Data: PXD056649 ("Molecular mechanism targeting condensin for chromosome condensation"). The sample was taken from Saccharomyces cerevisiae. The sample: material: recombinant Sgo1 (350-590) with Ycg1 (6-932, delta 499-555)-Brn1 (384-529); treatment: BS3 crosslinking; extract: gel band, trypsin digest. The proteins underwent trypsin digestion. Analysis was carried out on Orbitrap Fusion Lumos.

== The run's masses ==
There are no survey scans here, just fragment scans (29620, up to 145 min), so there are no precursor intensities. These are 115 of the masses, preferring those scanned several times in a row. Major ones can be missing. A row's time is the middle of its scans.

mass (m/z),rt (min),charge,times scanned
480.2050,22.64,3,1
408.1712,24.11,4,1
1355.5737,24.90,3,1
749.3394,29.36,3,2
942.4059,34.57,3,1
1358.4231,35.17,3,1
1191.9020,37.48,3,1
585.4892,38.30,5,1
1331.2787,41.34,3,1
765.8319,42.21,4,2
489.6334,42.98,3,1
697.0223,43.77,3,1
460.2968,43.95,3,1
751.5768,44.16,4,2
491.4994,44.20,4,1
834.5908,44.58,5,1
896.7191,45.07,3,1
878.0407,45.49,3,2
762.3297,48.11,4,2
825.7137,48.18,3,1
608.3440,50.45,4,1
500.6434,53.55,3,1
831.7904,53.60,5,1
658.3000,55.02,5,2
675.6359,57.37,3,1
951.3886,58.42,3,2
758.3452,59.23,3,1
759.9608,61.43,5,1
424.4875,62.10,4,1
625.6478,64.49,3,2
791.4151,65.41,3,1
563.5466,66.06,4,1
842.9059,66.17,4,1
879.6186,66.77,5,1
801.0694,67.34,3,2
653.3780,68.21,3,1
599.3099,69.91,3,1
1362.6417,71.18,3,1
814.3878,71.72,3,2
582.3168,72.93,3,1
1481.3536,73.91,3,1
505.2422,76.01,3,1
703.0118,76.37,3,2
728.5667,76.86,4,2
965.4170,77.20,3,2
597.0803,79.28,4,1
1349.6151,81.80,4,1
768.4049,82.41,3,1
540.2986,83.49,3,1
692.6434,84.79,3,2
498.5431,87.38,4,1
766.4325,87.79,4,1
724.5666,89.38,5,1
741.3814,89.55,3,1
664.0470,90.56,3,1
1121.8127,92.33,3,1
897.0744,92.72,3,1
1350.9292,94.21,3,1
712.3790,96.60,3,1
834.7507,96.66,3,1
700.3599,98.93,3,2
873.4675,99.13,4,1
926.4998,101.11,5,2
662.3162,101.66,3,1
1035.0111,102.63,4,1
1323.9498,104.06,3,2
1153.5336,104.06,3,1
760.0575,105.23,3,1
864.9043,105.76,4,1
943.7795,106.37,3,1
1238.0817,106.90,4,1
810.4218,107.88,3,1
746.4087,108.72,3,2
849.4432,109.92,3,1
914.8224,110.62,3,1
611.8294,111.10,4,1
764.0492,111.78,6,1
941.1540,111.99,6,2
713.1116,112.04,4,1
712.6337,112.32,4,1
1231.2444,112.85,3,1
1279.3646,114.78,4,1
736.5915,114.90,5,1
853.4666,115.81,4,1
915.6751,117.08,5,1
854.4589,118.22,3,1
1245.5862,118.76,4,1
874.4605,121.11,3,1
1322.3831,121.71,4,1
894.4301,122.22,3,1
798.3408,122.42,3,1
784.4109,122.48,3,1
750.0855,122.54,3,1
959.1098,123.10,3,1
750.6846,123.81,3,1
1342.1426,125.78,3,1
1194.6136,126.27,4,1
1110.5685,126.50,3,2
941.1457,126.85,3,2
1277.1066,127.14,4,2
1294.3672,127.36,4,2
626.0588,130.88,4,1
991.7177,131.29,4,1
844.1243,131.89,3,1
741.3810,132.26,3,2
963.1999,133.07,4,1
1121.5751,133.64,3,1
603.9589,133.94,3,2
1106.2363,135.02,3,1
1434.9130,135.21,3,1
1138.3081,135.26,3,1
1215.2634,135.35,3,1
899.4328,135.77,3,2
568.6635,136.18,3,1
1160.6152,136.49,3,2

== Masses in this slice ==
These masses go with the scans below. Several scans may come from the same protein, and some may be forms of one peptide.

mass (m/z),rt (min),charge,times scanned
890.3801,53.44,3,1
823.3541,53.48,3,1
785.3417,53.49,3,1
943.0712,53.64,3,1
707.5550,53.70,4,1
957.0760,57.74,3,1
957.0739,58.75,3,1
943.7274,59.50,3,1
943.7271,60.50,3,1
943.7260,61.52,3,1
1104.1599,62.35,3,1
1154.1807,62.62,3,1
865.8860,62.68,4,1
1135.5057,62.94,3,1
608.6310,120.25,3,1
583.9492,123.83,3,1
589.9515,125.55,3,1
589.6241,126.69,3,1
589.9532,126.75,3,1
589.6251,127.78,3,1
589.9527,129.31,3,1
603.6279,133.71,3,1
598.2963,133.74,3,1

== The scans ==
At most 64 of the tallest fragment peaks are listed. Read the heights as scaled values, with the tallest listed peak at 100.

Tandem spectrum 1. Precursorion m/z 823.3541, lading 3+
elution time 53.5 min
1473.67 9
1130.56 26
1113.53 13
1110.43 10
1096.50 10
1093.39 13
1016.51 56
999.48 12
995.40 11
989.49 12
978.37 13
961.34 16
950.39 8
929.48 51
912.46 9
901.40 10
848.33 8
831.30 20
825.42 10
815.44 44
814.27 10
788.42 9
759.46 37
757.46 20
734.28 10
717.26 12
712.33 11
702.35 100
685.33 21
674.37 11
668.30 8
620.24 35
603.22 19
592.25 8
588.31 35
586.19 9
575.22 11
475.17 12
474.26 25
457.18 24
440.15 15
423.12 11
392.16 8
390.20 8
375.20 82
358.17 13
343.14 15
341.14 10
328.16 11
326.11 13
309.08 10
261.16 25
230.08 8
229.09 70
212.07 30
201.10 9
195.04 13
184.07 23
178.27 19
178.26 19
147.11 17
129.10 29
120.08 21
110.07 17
Assignment: NNNNYNNFDNNNSNINNVNNK [99%]
From: Shugoshin (SGO1, Q08490)
What each peak is:
mz,ion
120.08,imm(F)
129.10,y1-H2O
147.11,y1
201.10,a2
212.07,b2-NH3
229.09,b2
230.08,int DN
261.16,y2
326.11,b3-NH3
328.16,int NNV
343.14,b3
358.17,y3-NH3
375.20,y3
392.16,int NNY
440.15,b4-NH3
457.18,b4
474.26,y4
588.31,y5
592.25,a5
603.22,b5-NH3
620.24,b5
685.33,y6-NH3
702.35,y6
717.26,b6-NH3
734.28,b6
815.44,y7
831.30,b7-NH3
848.33,b7
912.46,y8-NH3
929.48,y8
978.37,b8-NH3
995.40,b8
999.48,y9-NH3
1016.51,y9
1093.39,b9-NH3
1110.43,b9
1113.53,y10-NH3
1130.56,y10
1473.67,y13

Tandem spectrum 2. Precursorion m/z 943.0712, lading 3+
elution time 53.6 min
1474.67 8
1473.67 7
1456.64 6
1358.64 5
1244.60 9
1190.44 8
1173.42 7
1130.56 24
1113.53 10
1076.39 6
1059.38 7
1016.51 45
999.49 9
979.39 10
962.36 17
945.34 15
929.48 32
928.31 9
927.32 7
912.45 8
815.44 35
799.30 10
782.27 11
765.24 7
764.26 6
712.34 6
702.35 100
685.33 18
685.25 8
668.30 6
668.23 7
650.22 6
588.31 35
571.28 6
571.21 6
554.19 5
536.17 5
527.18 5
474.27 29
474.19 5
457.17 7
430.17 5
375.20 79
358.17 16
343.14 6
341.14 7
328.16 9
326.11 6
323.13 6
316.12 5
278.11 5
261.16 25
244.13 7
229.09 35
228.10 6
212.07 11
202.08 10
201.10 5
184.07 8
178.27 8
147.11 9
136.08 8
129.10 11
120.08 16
Relative to scan 1, this peptide measures about 359.15 Da heavier. Recurring here: scan 1's y4, y5, y6, y7, y8, y9, y10 and y13. Shifted by that mass: scan 1's b5 to 979.39 (b9 here).
Assignment: GTSNNNNNYNNFDNNNSNINNVNNK [99%]
From: Shugoshin (SGO1, Q08490)
What each peak is:
mz,ion
120.08,imm(F)
129.10,y1-H2O
136.08,imm(Y)
147.11,y1
184.07,int SN-H2O
201.10,int NN-CO
202.08,int SN
228.10,b3-H2O
229.09,int NN
244.13,y2-NH3
261.16,y2
278.11,int NY
316.12,int SNN
328.16,int NNV
343.14,int NNN
358.17,y3-NH3
375.20,y3
430.17,int SNNN
457.17,b5-NH3
474.19,b5
474.27,y4
571.21,b6-NH3
571.28,y5-NH3
588.31,y5
685.25,b7-NH3
685.33,y6-NH3
702.35,y6
799.30,b8-NH3
815.44,y7
912.45,y8-NH3
929.48,y8
962.36,b9-NH3
979.39,b9
999.49,y9-NH3
1016.51,y9
1076.39,b10-NH3
1113.53,y10-NH3
1130.56,y10
1190.44,b11-NH3
1244.60,y11
1358.64,y12
1456.64,y13-NH3
1473.67,y13
1474.67,y13 iso1

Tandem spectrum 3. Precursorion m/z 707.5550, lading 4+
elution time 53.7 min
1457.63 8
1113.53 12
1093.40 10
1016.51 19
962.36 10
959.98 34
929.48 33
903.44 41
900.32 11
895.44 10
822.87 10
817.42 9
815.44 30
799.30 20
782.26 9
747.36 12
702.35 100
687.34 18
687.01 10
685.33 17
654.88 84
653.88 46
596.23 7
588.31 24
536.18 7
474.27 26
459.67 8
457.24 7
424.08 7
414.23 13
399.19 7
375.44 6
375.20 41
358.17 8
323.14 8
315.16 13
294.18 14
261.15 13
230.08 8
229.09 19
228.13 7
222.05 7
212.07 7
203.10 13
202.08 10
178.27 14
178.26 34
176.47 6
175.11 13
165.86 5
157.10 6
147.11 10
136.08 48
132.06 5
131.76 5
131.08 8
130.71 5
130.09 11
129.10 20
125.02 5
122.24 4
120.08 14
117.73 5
The same neutral mass as scan 2, in a different charge state and at about the same time. The peaks in common include scan 2's y2, y3, y4, y5, y6, y7, y8 and y9.
Assignment: GTSNNNNNYNNFDNNNSNINNVNNK [90%]
From: Shugoshin (SGO1, Q08490)
What each peak is:
mz,ion
120.08,imm(F)
129.10,y1-H2O
130.09,y1-NH3
131.08,y2²⁺
136.08,imm(Y)
147.11,y1
202.08,int SN
228.13,int NI
229.09,int NN
230.08,int DN
261.15,y2
315.16,int SNI
358.17,y3-NH3
375.20,y3
457.24,y4-NH3
474.27,y4
588.31,y5
685.33,y6-NH3
702.35,y6
799.30,b8-NH3
815.44,y7
929.48,y8
962.36,b9-NH3
1016.51,y9
1113.53,y10-NH3

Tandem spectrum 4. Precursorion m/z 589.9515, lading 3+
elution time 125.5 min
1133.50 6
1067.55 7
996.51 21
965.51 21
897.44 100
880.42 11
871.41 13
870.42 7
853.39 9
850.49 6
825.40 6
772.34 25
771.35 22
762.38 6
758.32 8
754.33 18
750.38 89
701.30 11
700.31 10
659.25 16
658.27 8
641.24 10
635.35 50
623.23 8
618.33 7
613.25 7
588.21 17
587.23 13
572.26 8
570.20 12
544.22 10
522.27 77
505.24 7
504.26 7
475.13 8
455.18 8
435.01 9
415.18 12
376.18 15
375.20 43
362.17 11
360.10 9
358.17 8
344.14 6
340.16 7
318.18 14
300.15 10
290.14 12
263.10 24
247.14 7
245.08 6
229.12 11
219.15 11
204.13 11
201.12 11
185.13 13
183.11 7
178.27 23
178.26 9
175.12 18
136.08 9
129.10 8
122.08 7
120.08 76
Assignment: LN[Deamidated]EDDLAVFDLFGNGK [98%]
From: Shugoshin (SGO1, Q08490)
What each peak is:
mz,ion
120.08,imm(F)
129.10,y1-H2O
185.13,int LA
201.12,a2
204.13,y2
219.15,int VF-CO
229.12,b2
245.08,int N[Deamidated]E
247.14,int VF
263.10,int FD
300.15,int DLA
318.18,y3
344.14,int DDL
358.17,y4-NH3
360.10,int N[Deamidated]ED
362.17,int VFD
375.20,y4
415.18,int DDLA
455.18,b4-H2O
475.13,int N[Deamidated]EDD
505.24,y5-NH3
522.27,y5
570.20,b5-H2O
588.21,b5
618.33,y6-NH3
635.35,y6
701.30,b6
750.38,y7
754.33,b7-H2O
772.34,b7
853.39,b8-H2O
871.41,b8
880.42,y8-NH3
897.44,y8
996.51,y9
1067.55,y10
1133.50,b10

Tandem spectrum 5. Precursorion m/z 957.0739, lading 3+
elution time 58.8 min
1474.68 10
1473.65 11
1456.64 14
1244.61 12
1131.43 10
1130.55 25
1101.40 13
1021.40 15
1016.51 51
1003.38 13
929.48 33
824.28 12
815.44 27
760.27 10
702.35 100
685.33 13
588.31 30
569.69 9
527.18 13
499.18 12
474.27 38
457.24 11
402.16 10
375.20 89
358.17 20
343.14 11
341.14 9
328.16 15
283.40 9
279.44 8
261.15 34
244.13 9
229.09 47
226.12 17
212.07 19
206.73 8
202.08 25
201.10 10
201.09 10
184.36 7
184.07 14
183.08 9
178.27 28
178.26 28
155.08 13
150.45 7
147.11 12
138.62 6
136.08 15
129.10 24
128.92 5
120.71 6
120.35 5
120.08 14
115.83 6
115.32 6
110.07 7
Relative to scan 2, the neutral mass is about 42.01 Da heavier. Shared peaks include that scan's y5, y6, y7, y8, y9, y10, y11 and y13. Moved by the same mass: scan 2's b9 to 1021.40.
Assignment: [Acetyl]-GTSNNNNNYNNFDNNNSNINNVNNK [80%]
From: Shugoshin (SGO1, Q08490), if the peptide is right
What each peak is:
mz,ion
120.08,imm(F)
129.10,y1-H2O
136.08,imm(Y)
147.11,y1
183.08,b2-H2O
184.07,int SN-H2O
201.09,b2
201.10,int NN-CO
202.08,int SN
229.09,int NN
244.13,y2-NH3
261.15,y2
328.16,int NNV
343.14,int NNN
358.17,y3-NH3
375.20,y3
402.16,b4
457.24,y4-NH3
474.27,y4
499.18,b5-NH3
588.31,y5
685.33,y6-NH3
702.35,y6
815.44,y7
929.48,y8
1003.38,b9-H2O
1016.51,y9
1021.40,b9
1130.55,y10
1244.61,y11
1456.64,y13-NH3
1473.65,y13

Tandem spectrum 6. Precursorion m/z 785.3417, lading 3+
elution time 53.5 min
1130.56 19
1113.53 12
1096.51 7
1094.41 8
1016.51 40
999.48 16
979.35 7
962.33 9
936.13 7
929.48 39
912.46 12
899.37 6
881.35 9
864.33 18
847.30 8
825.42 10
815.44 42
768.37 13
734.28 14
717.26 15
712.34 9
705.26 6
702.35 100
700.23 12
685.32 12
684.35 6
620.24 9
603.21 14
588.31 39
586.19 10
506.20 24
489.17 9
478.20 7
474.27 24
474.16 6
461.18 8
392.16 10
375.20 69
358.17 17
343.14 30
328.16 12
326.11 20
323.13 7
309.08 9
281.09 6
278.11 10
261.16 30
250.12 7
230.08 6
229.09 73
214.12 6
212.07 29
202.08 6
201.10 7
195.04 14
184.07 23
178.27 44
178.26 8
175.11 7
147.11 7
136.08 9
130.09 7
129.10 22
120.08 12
Relative to scan 1, this peptide measures about 114.04 Da lighter. Recurring here: scan 1's y3, y4, y5, y6, y7, y8, y9 and y10. Moved by the same mass: scan 1's b5 to 506.20 (b4 here), b6 to 620.24 (b5 here), b7 to 734.28 (b6 here), b8 to 881.35 (b7 here).
Assignment: NNNYNNFDNNNSNINNVNNK [99%]
From: Shugoshin (SGO1, Q08490)
What each peak is:
mz,ion
120.08,imm(F)
129.10,y1-H2O
130.09,y1-NH3
136.08,imm(Y)
147.11,y1
184.07,int NS-H2O
201.10,a2
202.08,int NS
212.07,b2-NH3
214.12,int NV
229.09,b2
230.08,int DN
250.12,int NY-CO
261.16,y2
278.11,int NY
326.11,b3-NH3
328.16,int NNV
343.14,b3
358.17,y3-NH3
375.20,y3
392.16,int NNY
474.27,y4
478.20,a4
489.17,b4-NH3
506.20,b4
588.31,y5
603.21,b5-NH3
620.24,b5
685.32,y6-NH3
702.35,y6
717.26,b6-NH3
734.28,b6
815.44,y7
864.33,b7-NH3
881.35,b7
912.46,y8-NH3
929.48,y8
979.35,b8-NH3
999.48,y9-NH3
1016.51,y9
1113.53,y10-NH3
1130.56,y10

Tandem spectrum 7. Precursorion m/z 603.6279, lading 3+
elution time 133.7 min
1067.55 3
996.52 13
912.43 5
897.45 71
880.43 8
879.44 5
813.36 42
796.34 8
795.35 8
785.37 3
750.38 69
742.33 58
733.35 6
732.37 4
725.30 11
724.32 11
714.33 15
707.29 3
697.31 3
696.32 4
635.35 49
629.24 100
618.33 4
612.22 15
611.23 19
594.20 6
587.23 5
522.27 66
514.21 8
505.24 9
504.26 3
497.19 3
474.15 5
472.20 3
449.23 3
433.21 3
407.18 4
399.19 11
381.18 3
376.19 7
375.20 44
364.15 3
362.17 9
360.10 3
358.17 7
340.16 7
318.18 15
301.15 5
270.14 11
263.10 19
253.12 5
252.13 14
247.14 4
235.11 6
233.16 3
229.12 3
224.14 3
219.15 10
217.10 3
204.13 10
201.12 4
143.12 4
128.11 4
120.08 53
Relative to scan 4, this peptide measures about 41.03 Da heavier. Recurring here: that scan's y3, y4, y5, y6, y7, y8, y9 and y10. Moved by the same mass: scan 4's b2 to 270.14, b5 to 629.24, b6 to 742.33, b7 to 813.36, b8 to 912.43.
Assignment: [Acetyl]-LNEDDLAVFDLFGNGK [75%]
From: Shugoshin (SGO1, Q08490), if the peptide is right
What each peak is:
mz,ion
120.08,imm(F)
128.11,a1
201.12,int DL-CO
204.13,y2
219.15,int VF-CO
229.12,int DL
235.11,int FD-CO
247.14,int VF
252.13,b2-H2O
253.12,b2-NH3
263.10,int FD
270.14,b2
301.15,y3-NH3
318.18,y3
358.17,y4-NH3
360.10,int EDD
362.17,int VFD
375.20,y4
376.19,int FDL
381.18,b3-H2O
399.19,b3
433.21,int AVFD
449.23,y8²⁺
474.15,int NEDD
497.19,b4-NH3
505.24,y5-NH3
514.21,b4
522.27,y5
611.23,b5-H2O
612.22,b5-NH3
618.33,y6-NH3
629.24,b5
635.35,y6
714.33,a6
724.32,b6-H2O
725.30,b6-NH3
732.37,y7-H2O
733.35,y7-NH3
742.33,b6
750.38,y7
785.37,a7
795.35,b7-H2O
796.34,b7-NH3
813.36,b7
879.44,y8-H2O
880.43,y8-NH3
897.45,y8
912.43,b8
996.52,y9
1067.55,y10

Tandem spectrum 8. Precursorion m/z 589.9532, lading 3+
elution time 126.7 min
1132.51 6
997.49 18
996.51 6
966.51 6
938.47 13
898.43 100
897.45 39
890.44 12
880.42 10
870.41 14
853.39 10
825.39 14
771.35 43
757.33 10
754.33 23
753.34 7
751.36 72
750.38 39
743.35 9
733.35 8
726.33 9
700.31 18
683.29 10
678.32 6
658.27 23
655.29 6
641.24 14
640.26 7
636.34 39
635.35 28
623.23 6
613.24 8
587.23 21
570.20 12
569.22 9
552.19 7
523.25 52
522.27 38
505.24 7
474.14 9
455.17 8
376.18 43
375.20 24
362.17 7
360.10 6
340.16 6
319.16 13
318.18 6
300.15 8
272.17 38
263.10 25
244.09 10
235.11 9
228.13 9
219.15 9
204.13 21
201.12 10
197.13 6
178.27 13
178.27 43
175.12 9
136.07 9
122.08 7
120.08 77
Assignment: LNEDDLAVFDLFGN[Deamidated]GK [95%]
From: Shugoshin (SGO1, Q08490)
What each peak is:
mz,ion
120.08,imm(F)
204.13,y2
228.13,b2
235.11,int FD-CO
244.09,int NE
263.10,int FD
300.15,int DLA
319.16,y3
360.10,int EDD
362.17,int VFD
376.18,y4
455.17,b4-NH3
474.14,int NEDD
523.25,y5
569.22,b5-H2O
570.20,b5-NH3
587.23,b5
636.34,y6
683.29,b6-NH3
700.31,b6
733.35,y7-H2O
743.35,a7
751.36,y7
753.34,b7-H2O
754.33,b7-NH3
771.35,b7
853.39,b8-NH3
870.41,b8
880.42,y8-H2O
898.43,y8
997.49,y9
1132.51,b10

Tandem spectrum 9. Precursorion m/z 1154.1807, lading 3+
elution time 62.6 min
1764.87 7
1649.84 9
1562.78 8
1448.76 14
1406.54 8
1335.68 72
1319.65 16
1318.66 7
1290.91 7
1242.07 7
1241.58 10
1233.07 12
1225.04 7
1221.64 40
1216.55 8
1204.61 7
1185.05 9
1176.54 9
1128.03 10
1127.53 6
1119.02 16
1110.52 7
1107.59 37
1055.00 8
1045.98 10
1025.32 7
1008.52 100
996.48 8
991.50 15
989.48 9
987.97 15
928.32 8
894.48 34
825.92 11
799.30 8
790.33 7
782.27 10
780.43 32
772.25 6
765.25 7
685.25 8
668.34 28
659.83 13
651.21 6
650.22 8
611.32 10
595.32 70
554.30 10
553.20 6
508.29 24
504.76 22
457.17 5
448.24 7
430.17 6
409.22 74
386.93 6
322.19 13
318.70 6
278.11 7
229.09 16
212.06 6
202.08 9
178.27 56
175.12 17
Relative to scan 2, the neutral mass is about 633.33 Da heavier. Shifted by that mass: scan 2's y1 to 780.43 (y6 here), y2 to 894.48 (y7 here), y3 to 1008.52 (y8 here), y4 to 1107.59 (y9 here), y5 to 1221.64 (y10 here).
Assignment: GTSNNNNNYNNFDNNNSNINNVNNK[Carbamidomethyl]SVSFR [90%]
From: Shugoshin (SGO1, Q08490)
What each peak is:
mz,ion
175.12,y1
202.08,int SN
229.09,int NN
278.11,int NY
322.19,y2
409.22,y3
430.17,int SNNN
457.17,b5-NH3
504.76,y8²⁺
508.29,y4
554.30,y9²⁺
595.32,y5
611.32,y10²⁺
659.83,y11-NH3²⁺
668.34,y11²⁺
685.25,b7-NH3
780.43,y6
799.30,b8-NH3
894.48,y7
987.97,y17-NH3²⁺
991.50,y8-NH3
996.48,y17²⁺
1008.52,y8
1107.59,y9
1119.02,y19-NH3²⁺
1127.53,y19²⁺
1128.03,y19²⁺ iso1
1204.61,y10-NH3
1221.64,y10
1233.07,y21-NH3²⁺
1241.58,y21²⁺
1318.66,y11-NH3
1335.68,y11
1448.76,y12
1649.84,y14

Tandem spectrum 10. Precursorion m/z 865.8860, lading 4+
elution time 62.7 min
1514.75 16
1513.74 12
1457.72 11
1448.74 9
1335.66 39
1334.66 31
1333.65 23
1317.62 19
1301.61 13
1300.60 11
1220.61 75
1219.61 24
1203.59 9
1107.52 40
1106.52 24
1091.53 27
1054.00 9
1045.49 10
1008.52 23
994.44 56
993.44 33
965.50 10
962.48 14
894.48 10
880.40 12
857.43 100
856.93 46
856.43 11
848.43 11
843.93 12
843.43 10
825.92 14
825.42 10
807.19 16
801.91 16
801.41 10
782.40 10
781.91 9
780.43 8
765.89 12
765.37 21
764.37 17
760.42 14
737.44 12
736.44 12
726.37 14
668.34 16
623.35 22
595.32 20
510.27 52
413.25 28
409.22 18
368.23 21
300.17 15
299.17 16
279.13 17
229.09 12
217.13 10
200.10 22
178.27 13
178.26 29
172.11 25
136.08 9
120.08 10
Assignment: GTSNNNNNYNNFDNNNSNINNVNNK[Carbamidomethyl]SVSFR [40%]
From: Shugoshin (SGO1, Q08490), if the peptide is right
What each peak is:
mz,ion
120.08,imm(F)
136.08,imm(Y)
409.22,y3
595.32,y5
668.34,y11²⁺
780.43,y6
781.91,y13²⁺
782.40,y13²⁺ iso1
825.42,y14²⁺
825.92,y14²⁺ iso1
894.48,y7
1008.52,y8
1045.49,y18-NH3²⁺
1054.00,y18²⁺
1335.66,y11
1448.74,y12

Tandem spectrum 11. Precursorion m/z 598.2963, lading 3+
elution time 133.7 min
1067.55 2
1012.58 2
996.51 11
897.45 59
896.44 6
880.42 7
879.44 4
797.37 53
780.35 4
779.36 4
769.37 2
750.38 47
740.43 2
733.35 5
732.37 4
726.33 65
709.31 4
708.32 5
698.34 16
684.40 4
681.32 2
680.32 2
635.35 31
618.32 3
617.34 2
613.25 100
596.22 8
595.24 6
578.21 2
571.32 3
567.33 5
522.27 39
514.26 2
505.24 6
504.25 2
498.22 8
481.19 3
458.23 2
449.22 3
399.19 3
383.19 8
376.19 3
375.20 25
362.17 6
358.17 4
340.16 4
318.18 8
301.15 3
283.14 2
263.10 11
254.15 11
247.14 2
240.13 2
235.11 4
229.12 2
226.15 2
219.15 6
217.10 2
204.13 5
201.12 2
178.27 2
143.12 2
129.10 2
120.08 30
Against scan 4, this peptide measures about 25.03 Da heavier. The peaks in common include that scan's y3, y4, y5, y6, y7, y8, y9 and y10. Moved by the same mass: scan 4's b2 to 254.15, b5 to 613.25, b6 to 726.33, b7 to 797.37, b8 to 896.44.
Assignment: [Delta:H(2)C(2)]-LNEDDLAVFDLFGNGK [90%]
From: Shugoshin (SGO1, Q08490)
What each peak is:
mz,ion
120.08,imm(F)
129.10,y1-H2O
201.12,int DL-CO
204.13,y2
219.15,int VF-CO
226.15,a2
229.12,int DL
235.11,int FD-CO
247.14,int VF
254.15,b2
263.10,int FD
301.15,y3-NH3
318.18,y3
358.17,y4-NH3
362.17,int VFD
375.20,y4
376.19,int FDL
383.19,b3
449.22,y8²⁺
481.19,b4-NH3
498.22,b4
505.24,y5-NH3
522.27,y5
595.24,b5-H2O
596.22,b5-NH3
613.25,b5
618.32,y6-NH3
635.35,y6
698.34,a6
708.32,b6-H2O
709.31,b6-NH3
726.33,b6
732.37,y7-H2O
733.35,y7-NH3
750.38,y7
769.37,a7
779.36,b7-H2O
780.35,b7-NH3
797.37,b7
879.44,y8-H2O
880.42,y8-NH3
896.44,b8
897.45,y8
996.51,y9
1067.55,y10

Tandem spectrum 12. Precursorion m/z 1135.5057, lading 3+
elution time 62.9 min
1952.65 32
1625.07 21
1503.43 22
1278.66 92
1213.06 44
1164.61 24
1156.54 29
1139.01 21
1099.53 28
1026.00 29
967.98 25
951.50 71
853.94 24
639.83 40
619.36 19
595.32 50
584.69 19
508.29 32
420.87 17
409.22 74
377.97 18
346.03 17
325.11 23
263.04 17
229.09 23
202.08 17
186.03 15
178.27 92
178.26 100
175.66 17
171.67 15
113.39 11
Assignment: GTSNNNNNYNNFDNNNSNINNVNNKSVSFR selected as M+1 [85%]
From: Shugoshin (SGO1, Q08490)
What each peak is:
mz,ion
202.08,int SN
229.09,int NN
409.22,y3
508.29,y4
595.32,y5
639.83,y11²⁺
853.94,y15²⁺
951.50,y8
967.98,y17²⁺
1164.61,y10
1213.06,y21²⁺
1278.66,y11

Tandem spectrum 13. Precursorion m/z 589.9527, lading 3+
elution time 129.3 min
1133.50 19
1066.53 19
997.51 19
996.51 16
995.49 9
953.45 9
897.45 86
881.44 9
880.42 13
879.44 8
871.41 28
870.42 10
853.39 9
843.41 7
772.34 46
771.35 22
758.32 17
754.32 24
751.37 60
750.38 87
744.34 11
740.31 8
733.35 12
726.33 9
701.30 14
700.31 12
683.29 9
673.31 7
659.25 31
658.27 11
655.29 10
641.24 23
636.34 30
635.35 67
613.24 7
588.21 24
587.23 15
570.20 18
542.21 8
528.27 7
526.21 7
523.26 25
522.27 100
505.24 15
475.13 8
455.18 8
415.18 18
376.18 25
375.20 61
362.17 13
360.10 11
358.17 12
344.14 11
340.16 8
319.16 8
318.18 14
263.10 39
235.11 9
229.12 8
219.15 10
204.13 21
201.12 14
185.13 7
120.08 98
The same precursor as scan 4, but 4 min later. Recurring here: that scan's y2, y3, y4, y5, y6, y7, y8 and y9.
Assignment: LN[Deamidated]EDDLAVFDLFGNGK [98%]
From: Shugoshin (SGO1, Q08490)
What each peak is:
mz,ion
120.08,imm(F)
185.13,int LA
201.12,a2
204.13,y2
229.12,b2
235.11,int FD-CO
263.10,int FD
318.18,y3
344.14,int DDL
358.17,y4-NH3
360.10,int N[Deamidated]ED
362.17,int VFD
375.20,y4
415.18,int DDLA
455.18,b4-H2O
475.13,int N[Deamidated]EDD
505.24,y5-NH3
522.27,y5
523.26,int FDLF
570.20,b5-H2O
588.21,b5
635.35,y6
673.31,a6
683.29,b6-H2O
701.30,b6
733.35,y7-NH3
744.34,a7
750.38,y7
754.32,b7-H2O
772.34,b7
843.41,a8
853.39,b8-H2O
871.41,b8
879.44,y8-H2O
880.42,y8-NH3
897.45,y8
996.51,y9
1133.50,b10

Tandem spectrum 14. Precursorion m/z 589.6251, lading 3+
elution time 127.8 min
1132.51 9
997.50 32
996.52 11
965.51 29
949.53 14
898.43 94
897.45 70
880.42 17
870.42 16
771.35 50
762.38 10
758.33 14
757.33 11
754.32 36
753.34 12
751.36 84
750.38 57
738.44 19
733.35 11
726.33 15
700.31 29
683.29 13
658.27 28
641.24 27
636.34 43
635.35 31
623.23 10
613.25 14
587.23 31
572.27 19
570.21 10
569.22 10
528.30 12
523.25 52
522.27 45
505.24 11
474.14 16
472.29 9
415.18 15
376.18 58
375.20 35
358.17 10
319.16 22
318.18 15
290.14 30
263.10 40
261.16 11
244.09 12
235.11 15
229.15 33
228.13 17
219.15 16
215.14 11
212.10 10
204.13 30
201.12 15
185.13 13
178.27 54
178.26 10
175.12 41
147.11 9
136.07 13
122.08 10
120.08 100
Against scan 4, this peptide measures about 0.98 Da lighter. The peaks in common include scan 4's y2, y3, y4, y5, y6, y7, y8 and y9. Shifted by that mass: that scan's b2 to 228.13, b5 to 587.23, b6 to 700.31, b7 to 771.35, b8 to 870.42.
Assignment: LNEDDLAVFDLFGNGK [99%]
From: Shugoshin (SGO1, Q08490)
What each peak is:
mz,ion
120.08,imm(F)
147.11,y1
185.13,int LA
204.13,y2
228.13,b2
235.11,int FD-CO
244.09,int NE
263.10,int FD
318.18,y3
358.17,y4-NH3
375.20,y4
415.18,int DDLA
474.14,int NEDD
505.24,y5-NH3
522.27,y5
569.22,b5-H2O
570.21,b5-NH3
587.23,b5
635.35,y6
683.29,b6-NH3
700.31,b6
733.35,y7-NH3
750.38,y7
753.34,b7-H2O
754.32,b7-NH3
771.35,b7
870.42,b8
880.42,y8-NH3
897.45,y8
996.52,y9
1132.51,b10

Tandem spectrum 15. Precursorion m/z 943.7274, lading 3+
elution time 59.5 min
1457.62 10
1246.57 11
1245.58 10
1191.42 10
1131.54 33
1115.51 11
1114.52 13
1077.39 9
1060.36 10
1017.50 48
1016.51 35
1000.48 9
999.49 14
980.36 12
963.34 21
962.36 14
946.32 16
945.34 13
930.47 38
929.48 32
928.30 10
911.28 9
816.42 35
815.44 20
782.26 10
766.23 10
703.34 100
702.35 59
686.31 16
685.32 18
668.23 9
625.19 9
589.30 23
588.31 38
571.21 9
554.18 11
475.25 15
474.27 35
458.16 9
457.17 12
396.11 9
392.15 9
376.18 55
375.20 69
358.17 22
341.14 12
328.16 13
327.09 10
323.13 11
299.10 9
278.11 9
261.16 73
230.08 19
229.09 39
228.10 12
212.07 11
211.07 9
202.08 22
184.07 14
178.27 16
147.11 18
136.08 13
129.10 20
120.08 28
Assignment: GTSNNNN[Deamidated]NYNNFDNNNSNIN[Deamidated]NVNNK [10%] or GTSNNNN[Deamidated]NYNNFDNNNSN[Deamidated]INNVNNK [10%] or GTSNNNN[Deamidated]NYNNFDNNNSNINN[Deamidated]VNNK [5%] or GTSNNNNN[Deamidated]YNNFDNNNSNIN[Deamidated]NVNNK [5%]
From: Shugoshin (SGO1, Q08490), if the peptide is right
What each peak is (top candidate):
mz,ion
120.08,imm(F)
129.10,y1-H2O
136.08,imm(Y)
147.11,y1
184.07,int SN-H2O
202.08,int SN
228.10,b3-H2O
229.09,int NN
230.08,int NN[Deamidated]
261.16,y2
278.11,int NY
328.16,int NVN
358.17,y3-NH3
375.20,y3
392.15,int NYN
457.17,b5-NH3
458.16,int NNNN[Deamidated]
474.27,y4
571.21,b6-NH3
588.31,y5
686.31,y6-NH3
703.34,y6
816.42,y7
930.47,y8
962.36,b9-H2O
963.34,b9-NH3
980.36,b9
999.49,y9-H2O
1000.48,y9-NH3
1017.50,y9
1077.39,b10-NH3
1114.52,y10-NH3
1131.54,y10
1191.42,b11-NH3
1245.58,y11
1246.57,y11 iso1
1457.62,y13-NH3

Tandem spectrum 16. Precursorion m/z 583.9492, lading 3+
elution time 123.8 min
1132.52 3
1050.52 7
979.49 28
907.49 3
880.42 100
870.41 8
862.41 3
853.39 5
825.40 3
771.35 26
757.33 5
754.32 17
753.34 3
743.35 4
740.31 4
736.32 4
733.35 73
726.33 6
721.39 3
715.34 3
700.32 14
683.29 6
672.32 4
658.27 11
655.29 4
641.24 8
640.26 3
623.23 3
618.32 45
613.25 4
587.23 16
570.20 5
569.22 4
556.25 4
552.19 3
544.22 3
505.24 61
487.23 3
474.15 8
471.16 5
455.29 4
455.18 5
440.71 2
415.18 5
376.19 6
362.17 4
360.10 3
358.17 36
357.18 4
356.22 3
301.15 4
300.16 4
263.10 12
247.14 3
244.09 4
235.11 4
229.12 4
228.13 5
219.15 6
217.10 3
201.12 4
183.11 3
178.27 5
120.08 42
Relative to scan 14, this peptide measures about 17.03 Da lighter. The peaks in common include scan 14's b2, b5, b6, b7, b8 and b10. Moved by the same mass: scan 14's y3 to 301.15, y4 to 358.17, y5 to 505.24, y6 to 618.32, y7 to 733.35.
Assignment: LNEDDLAVFDLFGN[Ammonia-loss]GK [70%]
From: Shugoshin (SGO1, Q08490), if the peptide is right
What each peak is:
mz,ion
120.08,imm(F)
201.12,int DL-CO
219.15,int VF-CO
228.13,b2
229.12,int DL
235.11,int FD-CO
244.09,int NE
247.14,int VF
263.10,int FD
300.16,int DLA
301.15,y3
357.18,b3
358.17,y4
360.10,int EDD
362.17,int VFD
376.19,int FDL
415.18,int DDLA
440.71,y8²⁺
455.18,b4-NH3
474.15,int NEDD
505.24,y5
569.22,b5-H2O
570.20,b5-NH3
587.23,b5
618.32,y6
672.32,a6
683.29,b6-NH3
700.32,b6
715.34,y7-H2O
733.35,y7
743.35,a7
753.34,b7-H2O
754.32,b7-NH3
771.35,b7
853.39,b8-NH3
862.41,y8-H2O
870.41,b8
880.42,y8
979.49,y9
1050.52,y10
1132.52,b10

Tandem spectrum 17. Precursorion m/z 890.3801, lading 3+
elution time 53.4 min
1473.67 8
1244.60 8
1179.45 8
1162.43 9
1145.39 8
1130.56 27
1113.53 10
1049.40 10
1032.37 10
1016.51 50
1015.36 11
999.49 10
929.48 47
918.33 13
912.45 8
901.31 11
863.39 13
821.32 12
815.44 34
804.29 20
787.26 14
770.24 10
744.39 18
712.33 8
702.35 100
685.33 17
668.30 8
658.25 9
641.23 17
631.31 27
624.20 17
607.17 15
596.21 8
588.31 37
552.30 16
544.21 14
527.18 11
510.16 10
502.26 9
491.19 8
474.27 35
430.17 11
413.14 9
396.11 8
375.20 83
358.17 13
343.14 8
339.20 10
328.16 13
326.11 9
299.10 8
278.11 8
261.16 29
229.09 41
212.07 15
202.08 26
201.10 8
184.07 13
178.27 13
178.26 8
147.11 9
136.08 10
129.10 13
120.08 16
Against scan 3, this peptide measures about 158.07 Da lighter. Recurring here: that scan's y2, y3, y4, y5, y6, y7, y8 and y9.
Assignment: SNNNNNYNNFDNNNSNINNVNNK [99%]
From: Shugoshin (SGO1, Q08490)
What each peak is:
mz,ion
120.08,imm(F)
129.10,y1-H2O
136.08,imm(Y)
147.11,y1
184.07,b2-H2O
201.10,int NN-CO
202.08,b2
229.09,int NN
261.16,y2
278.11,int NY
299.10,b3-NH3
328.16,int NNV
343.14,int NNN
358.17,y3-NH3
375.20,y3
413.14,b4-NH3
430.17,b4
474.27,y4
491.19,int NNFD
527.18,b5-NH3
544.21,b5
588.31,y5
641.23,b6-NH3
658.25,b6
685.33,y6-NH3
702.35,y6
804.29,b7-NH3
815.44,y7
821.32,b7
912.45,y8-NH3
918.33,b8-NH3
929.48,y8
999.49,y9-NH3
1016.51,y9
1032.37,b9-NH3
1049.40,b9
1113.53,y10-NH3
1130.56,y10
1179.45,b10-NH3
1244.60,y11
1473.67,y13

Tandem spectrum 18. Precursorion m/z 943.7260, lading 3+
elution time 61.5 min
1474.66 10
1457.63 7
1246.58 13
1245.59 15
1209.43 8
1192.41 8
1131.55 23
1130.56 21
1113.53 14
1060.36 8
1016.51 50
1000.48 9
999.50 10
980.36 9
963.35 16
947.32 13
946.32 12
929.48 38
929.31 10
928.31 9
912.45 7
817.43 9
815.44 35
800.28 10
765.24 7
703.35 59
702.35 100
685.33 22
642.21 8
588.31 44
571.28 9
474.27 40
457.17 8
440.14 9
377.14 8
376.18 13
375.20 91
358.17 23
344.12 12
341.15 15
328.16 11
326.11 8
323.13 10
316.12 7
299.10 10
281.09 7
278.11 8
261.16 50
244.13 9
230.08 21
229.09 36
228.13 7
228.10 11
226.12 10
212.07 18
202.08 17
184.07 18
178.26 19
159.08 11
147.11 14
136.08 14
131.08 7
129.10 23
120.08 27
Assignment: GTSNNN[Deamidated]NNYNNFDNN[Deamidated]NSNINNVNNK [15%] or GTSNNNN[Deamidated]NYNNFDNN[Deamidated]NSNINNVNNK [10%] or GTSNN[Deamidated]NNNYNNFDNN[Deamidated]NSNINNVNNK [10%] or GTSN[Deamidated]NNNNYNNFDNN[Deamidated]NSNINNVNNK [5%]
From: Shugoshin (SGO1, Q08490), if the peptide is right
What each peak is (top candidate):
mz,ion
120.08,imm(F)
129.10,y1-H2O
131.08,y2²⁺
136.08,imm(Y)
147.11,y1
159.08,b2
184.07,int SN-H2O
202.08,int SN
228.10,b3-H2O
228.13,int NI
229.09,int NN
230.08,int NN[Deamidated]
244.13,y2-NH3
261.16,y2
278.11,int NY
316.12,int SNN
328.16,int NNV
344.12,int NNN[Deamidated]
358.17,y3-NH3
375.20,y3
377.14,int NFD
457.17,b5-NH3
474.27,y4
571.28,y5-NH3
588.31,y5
685.33,y6-NH3
702.35,y6
800.28,b8-NH3
815.44,y7
912.45,y8-NH3
929.48,y8
963.35,b9-NH3
980.36,b9
1016.51,y9
1113.53,y10-NH3
1130.56,y10
1245.59,y11
1457.63,y13-NH3
1474.66,y13

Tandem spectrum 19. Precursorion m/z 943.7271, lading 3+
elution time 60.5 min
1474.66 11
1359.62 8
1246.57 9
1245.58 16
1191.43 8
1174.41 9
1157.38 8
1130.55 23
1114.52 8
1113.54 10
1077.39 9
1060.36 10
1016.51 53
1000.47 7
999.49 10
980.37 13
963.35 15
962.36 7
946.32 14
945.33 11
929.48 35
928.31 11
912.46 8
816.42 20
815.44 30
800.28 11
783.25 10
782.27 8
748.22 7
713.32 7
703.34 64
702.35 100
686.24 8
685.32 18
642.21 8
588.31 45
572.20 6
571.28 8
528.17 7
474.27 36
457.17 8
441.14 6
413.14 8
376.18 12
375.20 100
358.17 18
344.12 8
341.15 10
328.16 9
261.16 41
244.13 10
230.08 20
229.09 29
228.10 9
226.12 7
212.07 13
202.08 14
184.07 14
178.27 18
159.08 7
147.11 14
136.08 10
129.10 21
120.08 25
Assignment: GTSN[Deamidated]NNNNYNNFDNN[Deamidated]NSNINNVNNK [30%] or GTSNNN[Deamidated]NNYNNFDNN[Deamidated]NSNINNVNNK [25%] or GTSNN[Deamidated]NNNYNNFDNN[Deamidated]NSNINNVNNK [20%] or GTSNNNN[Deamidated]NYNNFDNN[Deamidated]NSNINNVNNK [10%]
From: Shugoshin (SGO1, Q08490)
What each peak is (top candidate):
mz,ion
120.08,imm(F)
129.10,y1-H2O
136.08,imm(Y)
147.11,y1
159.08,b2
184.07,int NS-H2O
202.08,int NS
228.10,b3-H2O
229.09,int NN
230.08,int N[Deamidated]N
244.13,y2-NH3
261.16,y2
328.16,int NNV
344.12,int N[Deamidated]NN
358.17,y3-NH3
375.20,y3
457.17,b5-H2O
474.27,y4
571.28,y5-NH3
588.31,y5
685.32,y6-NH3
686.24,b7-NH3
702.35,y6
800.28,b8-NH3
815.44,y7
912.46,y8-NH3
929.48,y8
962.36,b9-H2O
963.35,b9-NH3
980.37,b9
999.49,y9-NH3
1016.51,y9
1077.39,b10-NH3
1130.55,y10
1191.43,b11-NH3
1245.58,y11
1359.62,y12
1474.66,y13

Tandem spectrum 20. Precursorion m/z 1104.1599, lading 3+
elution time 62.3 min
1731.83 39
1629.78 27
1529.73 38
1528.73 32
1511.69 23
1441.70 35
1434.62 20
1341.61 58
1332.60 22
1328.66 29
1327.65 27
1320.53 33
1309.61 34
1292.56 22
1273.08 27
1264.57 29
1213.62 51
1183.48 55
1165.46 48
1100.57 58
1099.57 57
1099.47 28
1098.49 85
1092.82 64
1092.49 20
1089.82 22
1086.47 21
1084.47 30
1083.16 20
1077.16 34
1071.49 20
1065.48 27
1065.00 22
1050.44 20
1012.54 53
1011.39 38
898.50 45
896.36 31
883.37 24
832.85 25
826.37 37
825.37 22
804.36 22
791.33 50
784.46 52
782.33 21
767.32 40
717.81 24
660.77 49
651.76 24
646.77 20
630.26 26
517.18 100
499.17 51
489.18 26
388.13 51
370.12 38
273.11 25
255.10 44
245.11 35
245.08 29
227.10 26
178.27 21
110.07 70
Assignment: not identified

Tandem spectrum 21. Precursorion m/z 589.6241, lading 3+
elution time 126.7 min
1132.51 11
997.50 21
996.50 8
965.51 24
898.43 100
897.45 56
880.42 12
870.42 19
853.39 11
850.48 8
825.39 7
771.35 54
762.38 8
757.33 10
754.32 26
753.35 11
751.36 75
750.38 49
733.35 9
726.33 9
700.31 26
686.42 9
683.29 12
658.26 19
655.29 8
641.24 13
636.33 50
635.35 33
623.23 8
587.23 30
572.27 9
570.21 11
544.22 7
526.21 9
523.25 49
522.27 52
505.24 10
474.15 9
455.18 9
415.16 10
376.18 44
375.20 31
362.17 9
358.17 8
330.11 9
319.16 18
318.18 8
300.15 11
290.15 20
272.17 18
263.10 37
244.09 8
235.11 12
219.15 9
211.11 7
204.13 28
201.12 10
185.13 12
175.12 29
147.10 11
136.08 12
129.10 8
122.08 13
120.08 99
The same precursor as scan 14. Shared peaks include scan 14's b10, y2, y3, y4, y5, y6, y7 and y8.
Assignment: LNEDDLAVFDLFGNGK [99%]
From: Shugoshin (SGO1, Q08490)
What each peak is:
mz,ion
120.08,imm(F)
129.10,y1-H2O
185.13,int LA
204.13,y2
211.11,b2-NH3
235.11,int FD-CO
244.09,int NE
263.10,int FD
300.15,int DLA
318.18,y3
358.17,y4-NH3
362.17,int VFD
375.20,y4
455.18,b4-NH3
474.15,int NEDD
505.24,y5-NH3
522.27,y5
570.21,b5-NH3
587.23,b5
635.35,y6
683.29,b6-NH3
700.31,b6
733.35,y7-NH3
750.38,y7
753.35,b7-H2O
754.32,b7-NH3
771.35,b7
853.39,b8-NH3
870.42,b8
880.42,y8-NH3
897.45,y8
1132.51,b10

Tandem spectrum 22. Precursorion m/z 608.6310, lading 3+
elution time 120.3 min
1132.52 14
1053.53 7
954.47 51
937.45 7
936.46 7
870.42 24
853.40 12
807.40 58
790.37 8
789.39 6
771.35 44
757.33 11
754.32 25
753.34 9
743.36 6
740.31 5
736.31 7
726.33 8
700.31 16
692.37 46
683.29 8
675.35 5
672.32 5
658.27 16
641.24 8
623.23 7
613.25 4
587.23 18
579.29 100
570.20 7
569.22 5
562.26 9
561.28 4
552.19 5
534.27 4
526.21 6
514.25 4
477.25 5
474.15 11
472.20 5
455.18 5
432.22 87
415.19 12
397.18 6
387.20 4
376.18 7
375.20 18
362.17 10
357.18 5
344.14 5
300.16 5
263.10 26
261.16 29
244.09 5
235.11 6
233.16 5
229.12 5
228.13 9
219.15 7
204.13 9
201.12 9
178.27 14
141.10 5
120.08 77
Assignment: unassigned

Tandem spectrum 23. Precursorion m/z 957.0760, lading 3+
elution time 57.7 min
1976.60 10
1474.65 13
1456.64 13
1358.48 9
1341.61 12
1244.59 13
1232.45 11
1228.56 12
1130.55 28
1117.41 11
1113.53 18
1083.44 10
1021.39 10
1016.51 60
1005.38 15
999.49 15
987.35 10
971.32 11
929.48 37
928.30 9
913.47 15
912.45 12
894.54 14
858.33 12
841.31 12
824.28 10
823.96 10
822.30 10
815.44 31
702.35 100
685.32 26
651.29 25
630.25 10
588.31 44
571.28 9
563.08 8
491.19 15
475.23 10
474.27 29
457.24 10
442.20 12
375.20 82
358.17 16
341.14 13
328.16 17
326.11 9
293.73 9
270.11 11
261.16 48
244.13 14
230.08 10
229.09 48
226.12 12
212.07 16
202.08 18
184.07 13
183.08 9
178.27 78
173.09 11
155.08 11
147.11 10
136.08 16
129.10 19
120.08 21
Compared with scan 2, the neutral mass is about 42.01 Da heavier. The peaks in common include scan 2's y4, y5, y6, y7, y8, y9, y10 and y11. Shifted by that mass: scan 2's b9 to 1021.39.
Assignment: [Acetyl]-GTSNNNNNYNNFDNNNSNINNVNNK [75%]
From: Shugoshin (SGO1, Q08490), if the peptide is right
What each peak is:
mz,ion
120.08,imm(F)
129.10,y1-H2O
136.08,imm(Y)
147.11,y1
173.09,a2
183.08,b2-H2O
184.07,int SN-H2O
202.08,int SN
229.09,int NN
230.08,int DN
244.13,y2-NH3
261.16,y2
270.11,b3-H2O
328.16,int NNV
358.17,y3-NH3
375.20,y3
442.20,int NNVN
457.24,y4-NH3
474.27,y4
491.19,int NNFD
571.28,y5-NH3
588.31,y5
630.25,b6
685.32,y6-NH3
702.35,y6
815.44,y7
841.31,b8-NH3
858.33,b8
912.45,y8-NH3
929.48,y8
999.49,y9-NH3
1016.51,y9
1021.39,b9
1113.53,y10-NH3
1130.55,y10
1232.45,b11-NH3
1244.59,y11
1341.61,y12-NH3
1456.64,y13-NH3

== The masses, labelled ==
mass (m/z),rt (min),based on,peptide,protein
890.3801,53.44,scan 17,SNNNNNYNNFDNNNSNINNVNNK,SGO1
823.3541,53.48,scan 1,NNNNYNNFDNNNSNINNVNNK,SGO1
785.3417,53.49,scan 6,NNNYNNFDNNNSNINNVNNK,SGO1
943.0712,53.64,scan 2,GTSNNNNNYNNFDNNNSNINNVNNK,SGO1
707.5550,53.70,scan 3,GTSNNNNNYNNFDNNNSNINNVNNK,SGO1
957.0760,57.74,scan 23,[Acetyl]-GTSNNNNNYNNFDNNNSNINNVNNK (uncertain),"SGO1, if the peptide is right"
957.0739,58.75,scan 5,[Acetyl]-GTSNNNNNYNNFDNNNSNINNVNNK (uncertain),"SGO1, if the peptide is right"
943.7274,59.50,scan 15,GTSNNNN[Deamidated]NYNNFDNNNSNIN[Deamidated]NVNNK (only a guess),"SGO1, if the peptide is right"
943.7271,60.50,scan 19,GTSN[Deamidated]NNNNYNNFDNN[Deamidated]NSNINNVNNK (site uncertain),SGO1
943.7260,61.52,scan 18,GTSNNN[Deamidated]NNYNNFDNN[Deamidated]NSNINNVNNK (only a guess),"SGO1, if the peptide is right"
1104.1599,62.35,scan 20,unlabelled,-
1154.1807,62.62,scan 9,GTSNNNNNYNNFDNNNSNINNVNNK[Carbamidomethyl]SVSFR,SGO1
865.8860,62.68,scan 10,GTSNNNNNYNNFDNNNSNINNVNNK[Carbamidomethyl]SVSFR (only a guess),"SGO1, if the peptide is right"
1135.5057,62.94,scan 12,GTSNNNNNYNNFDNNNSNINNVNNKSVSFR selected as M+1,SGO1
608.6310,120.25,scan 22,unlabelled,-
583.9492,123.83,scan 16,LNEDDLAVFDLFGN[Ammonia-loss]GK (uncertain),"SGO1, if the peptide is right"
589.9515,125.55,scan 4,LN[Deamidated]EDDLAVFDLFGNGK,SGO1
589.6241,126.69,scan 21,LNEDDLAVFDLFGNGK,SGO1
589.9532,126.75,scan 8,LNEDDLAVFDLFGN[Deamidated]GK,SGO1
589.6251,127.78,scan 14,LNEDDLAVFDLFGNGK,SGO1
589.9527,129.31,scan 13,LN[Deamidated]EDDLAVFDLFGNGK,SGO1
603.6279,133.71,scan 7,[Acetyl]-LNEDDLAVFDLFGNGK (uncertain),"SGO1, if the peptide is right"
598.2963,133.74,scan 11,[Delta:H(2)C(2)]-LNEDDLAVFDLFGNGK,SGO1

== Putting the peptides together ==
- Scans 1, 2, 3, 4, 6, 8, 9, 11, 12, 13, 14, 17, 19 and 21: 6 peptides of Shugoshin (SGO1, Q08490). These scans cover residues 532-577 of its 590 residues. Scans 5, 7, 10, 15, 16, 18 and 23 may belong here too.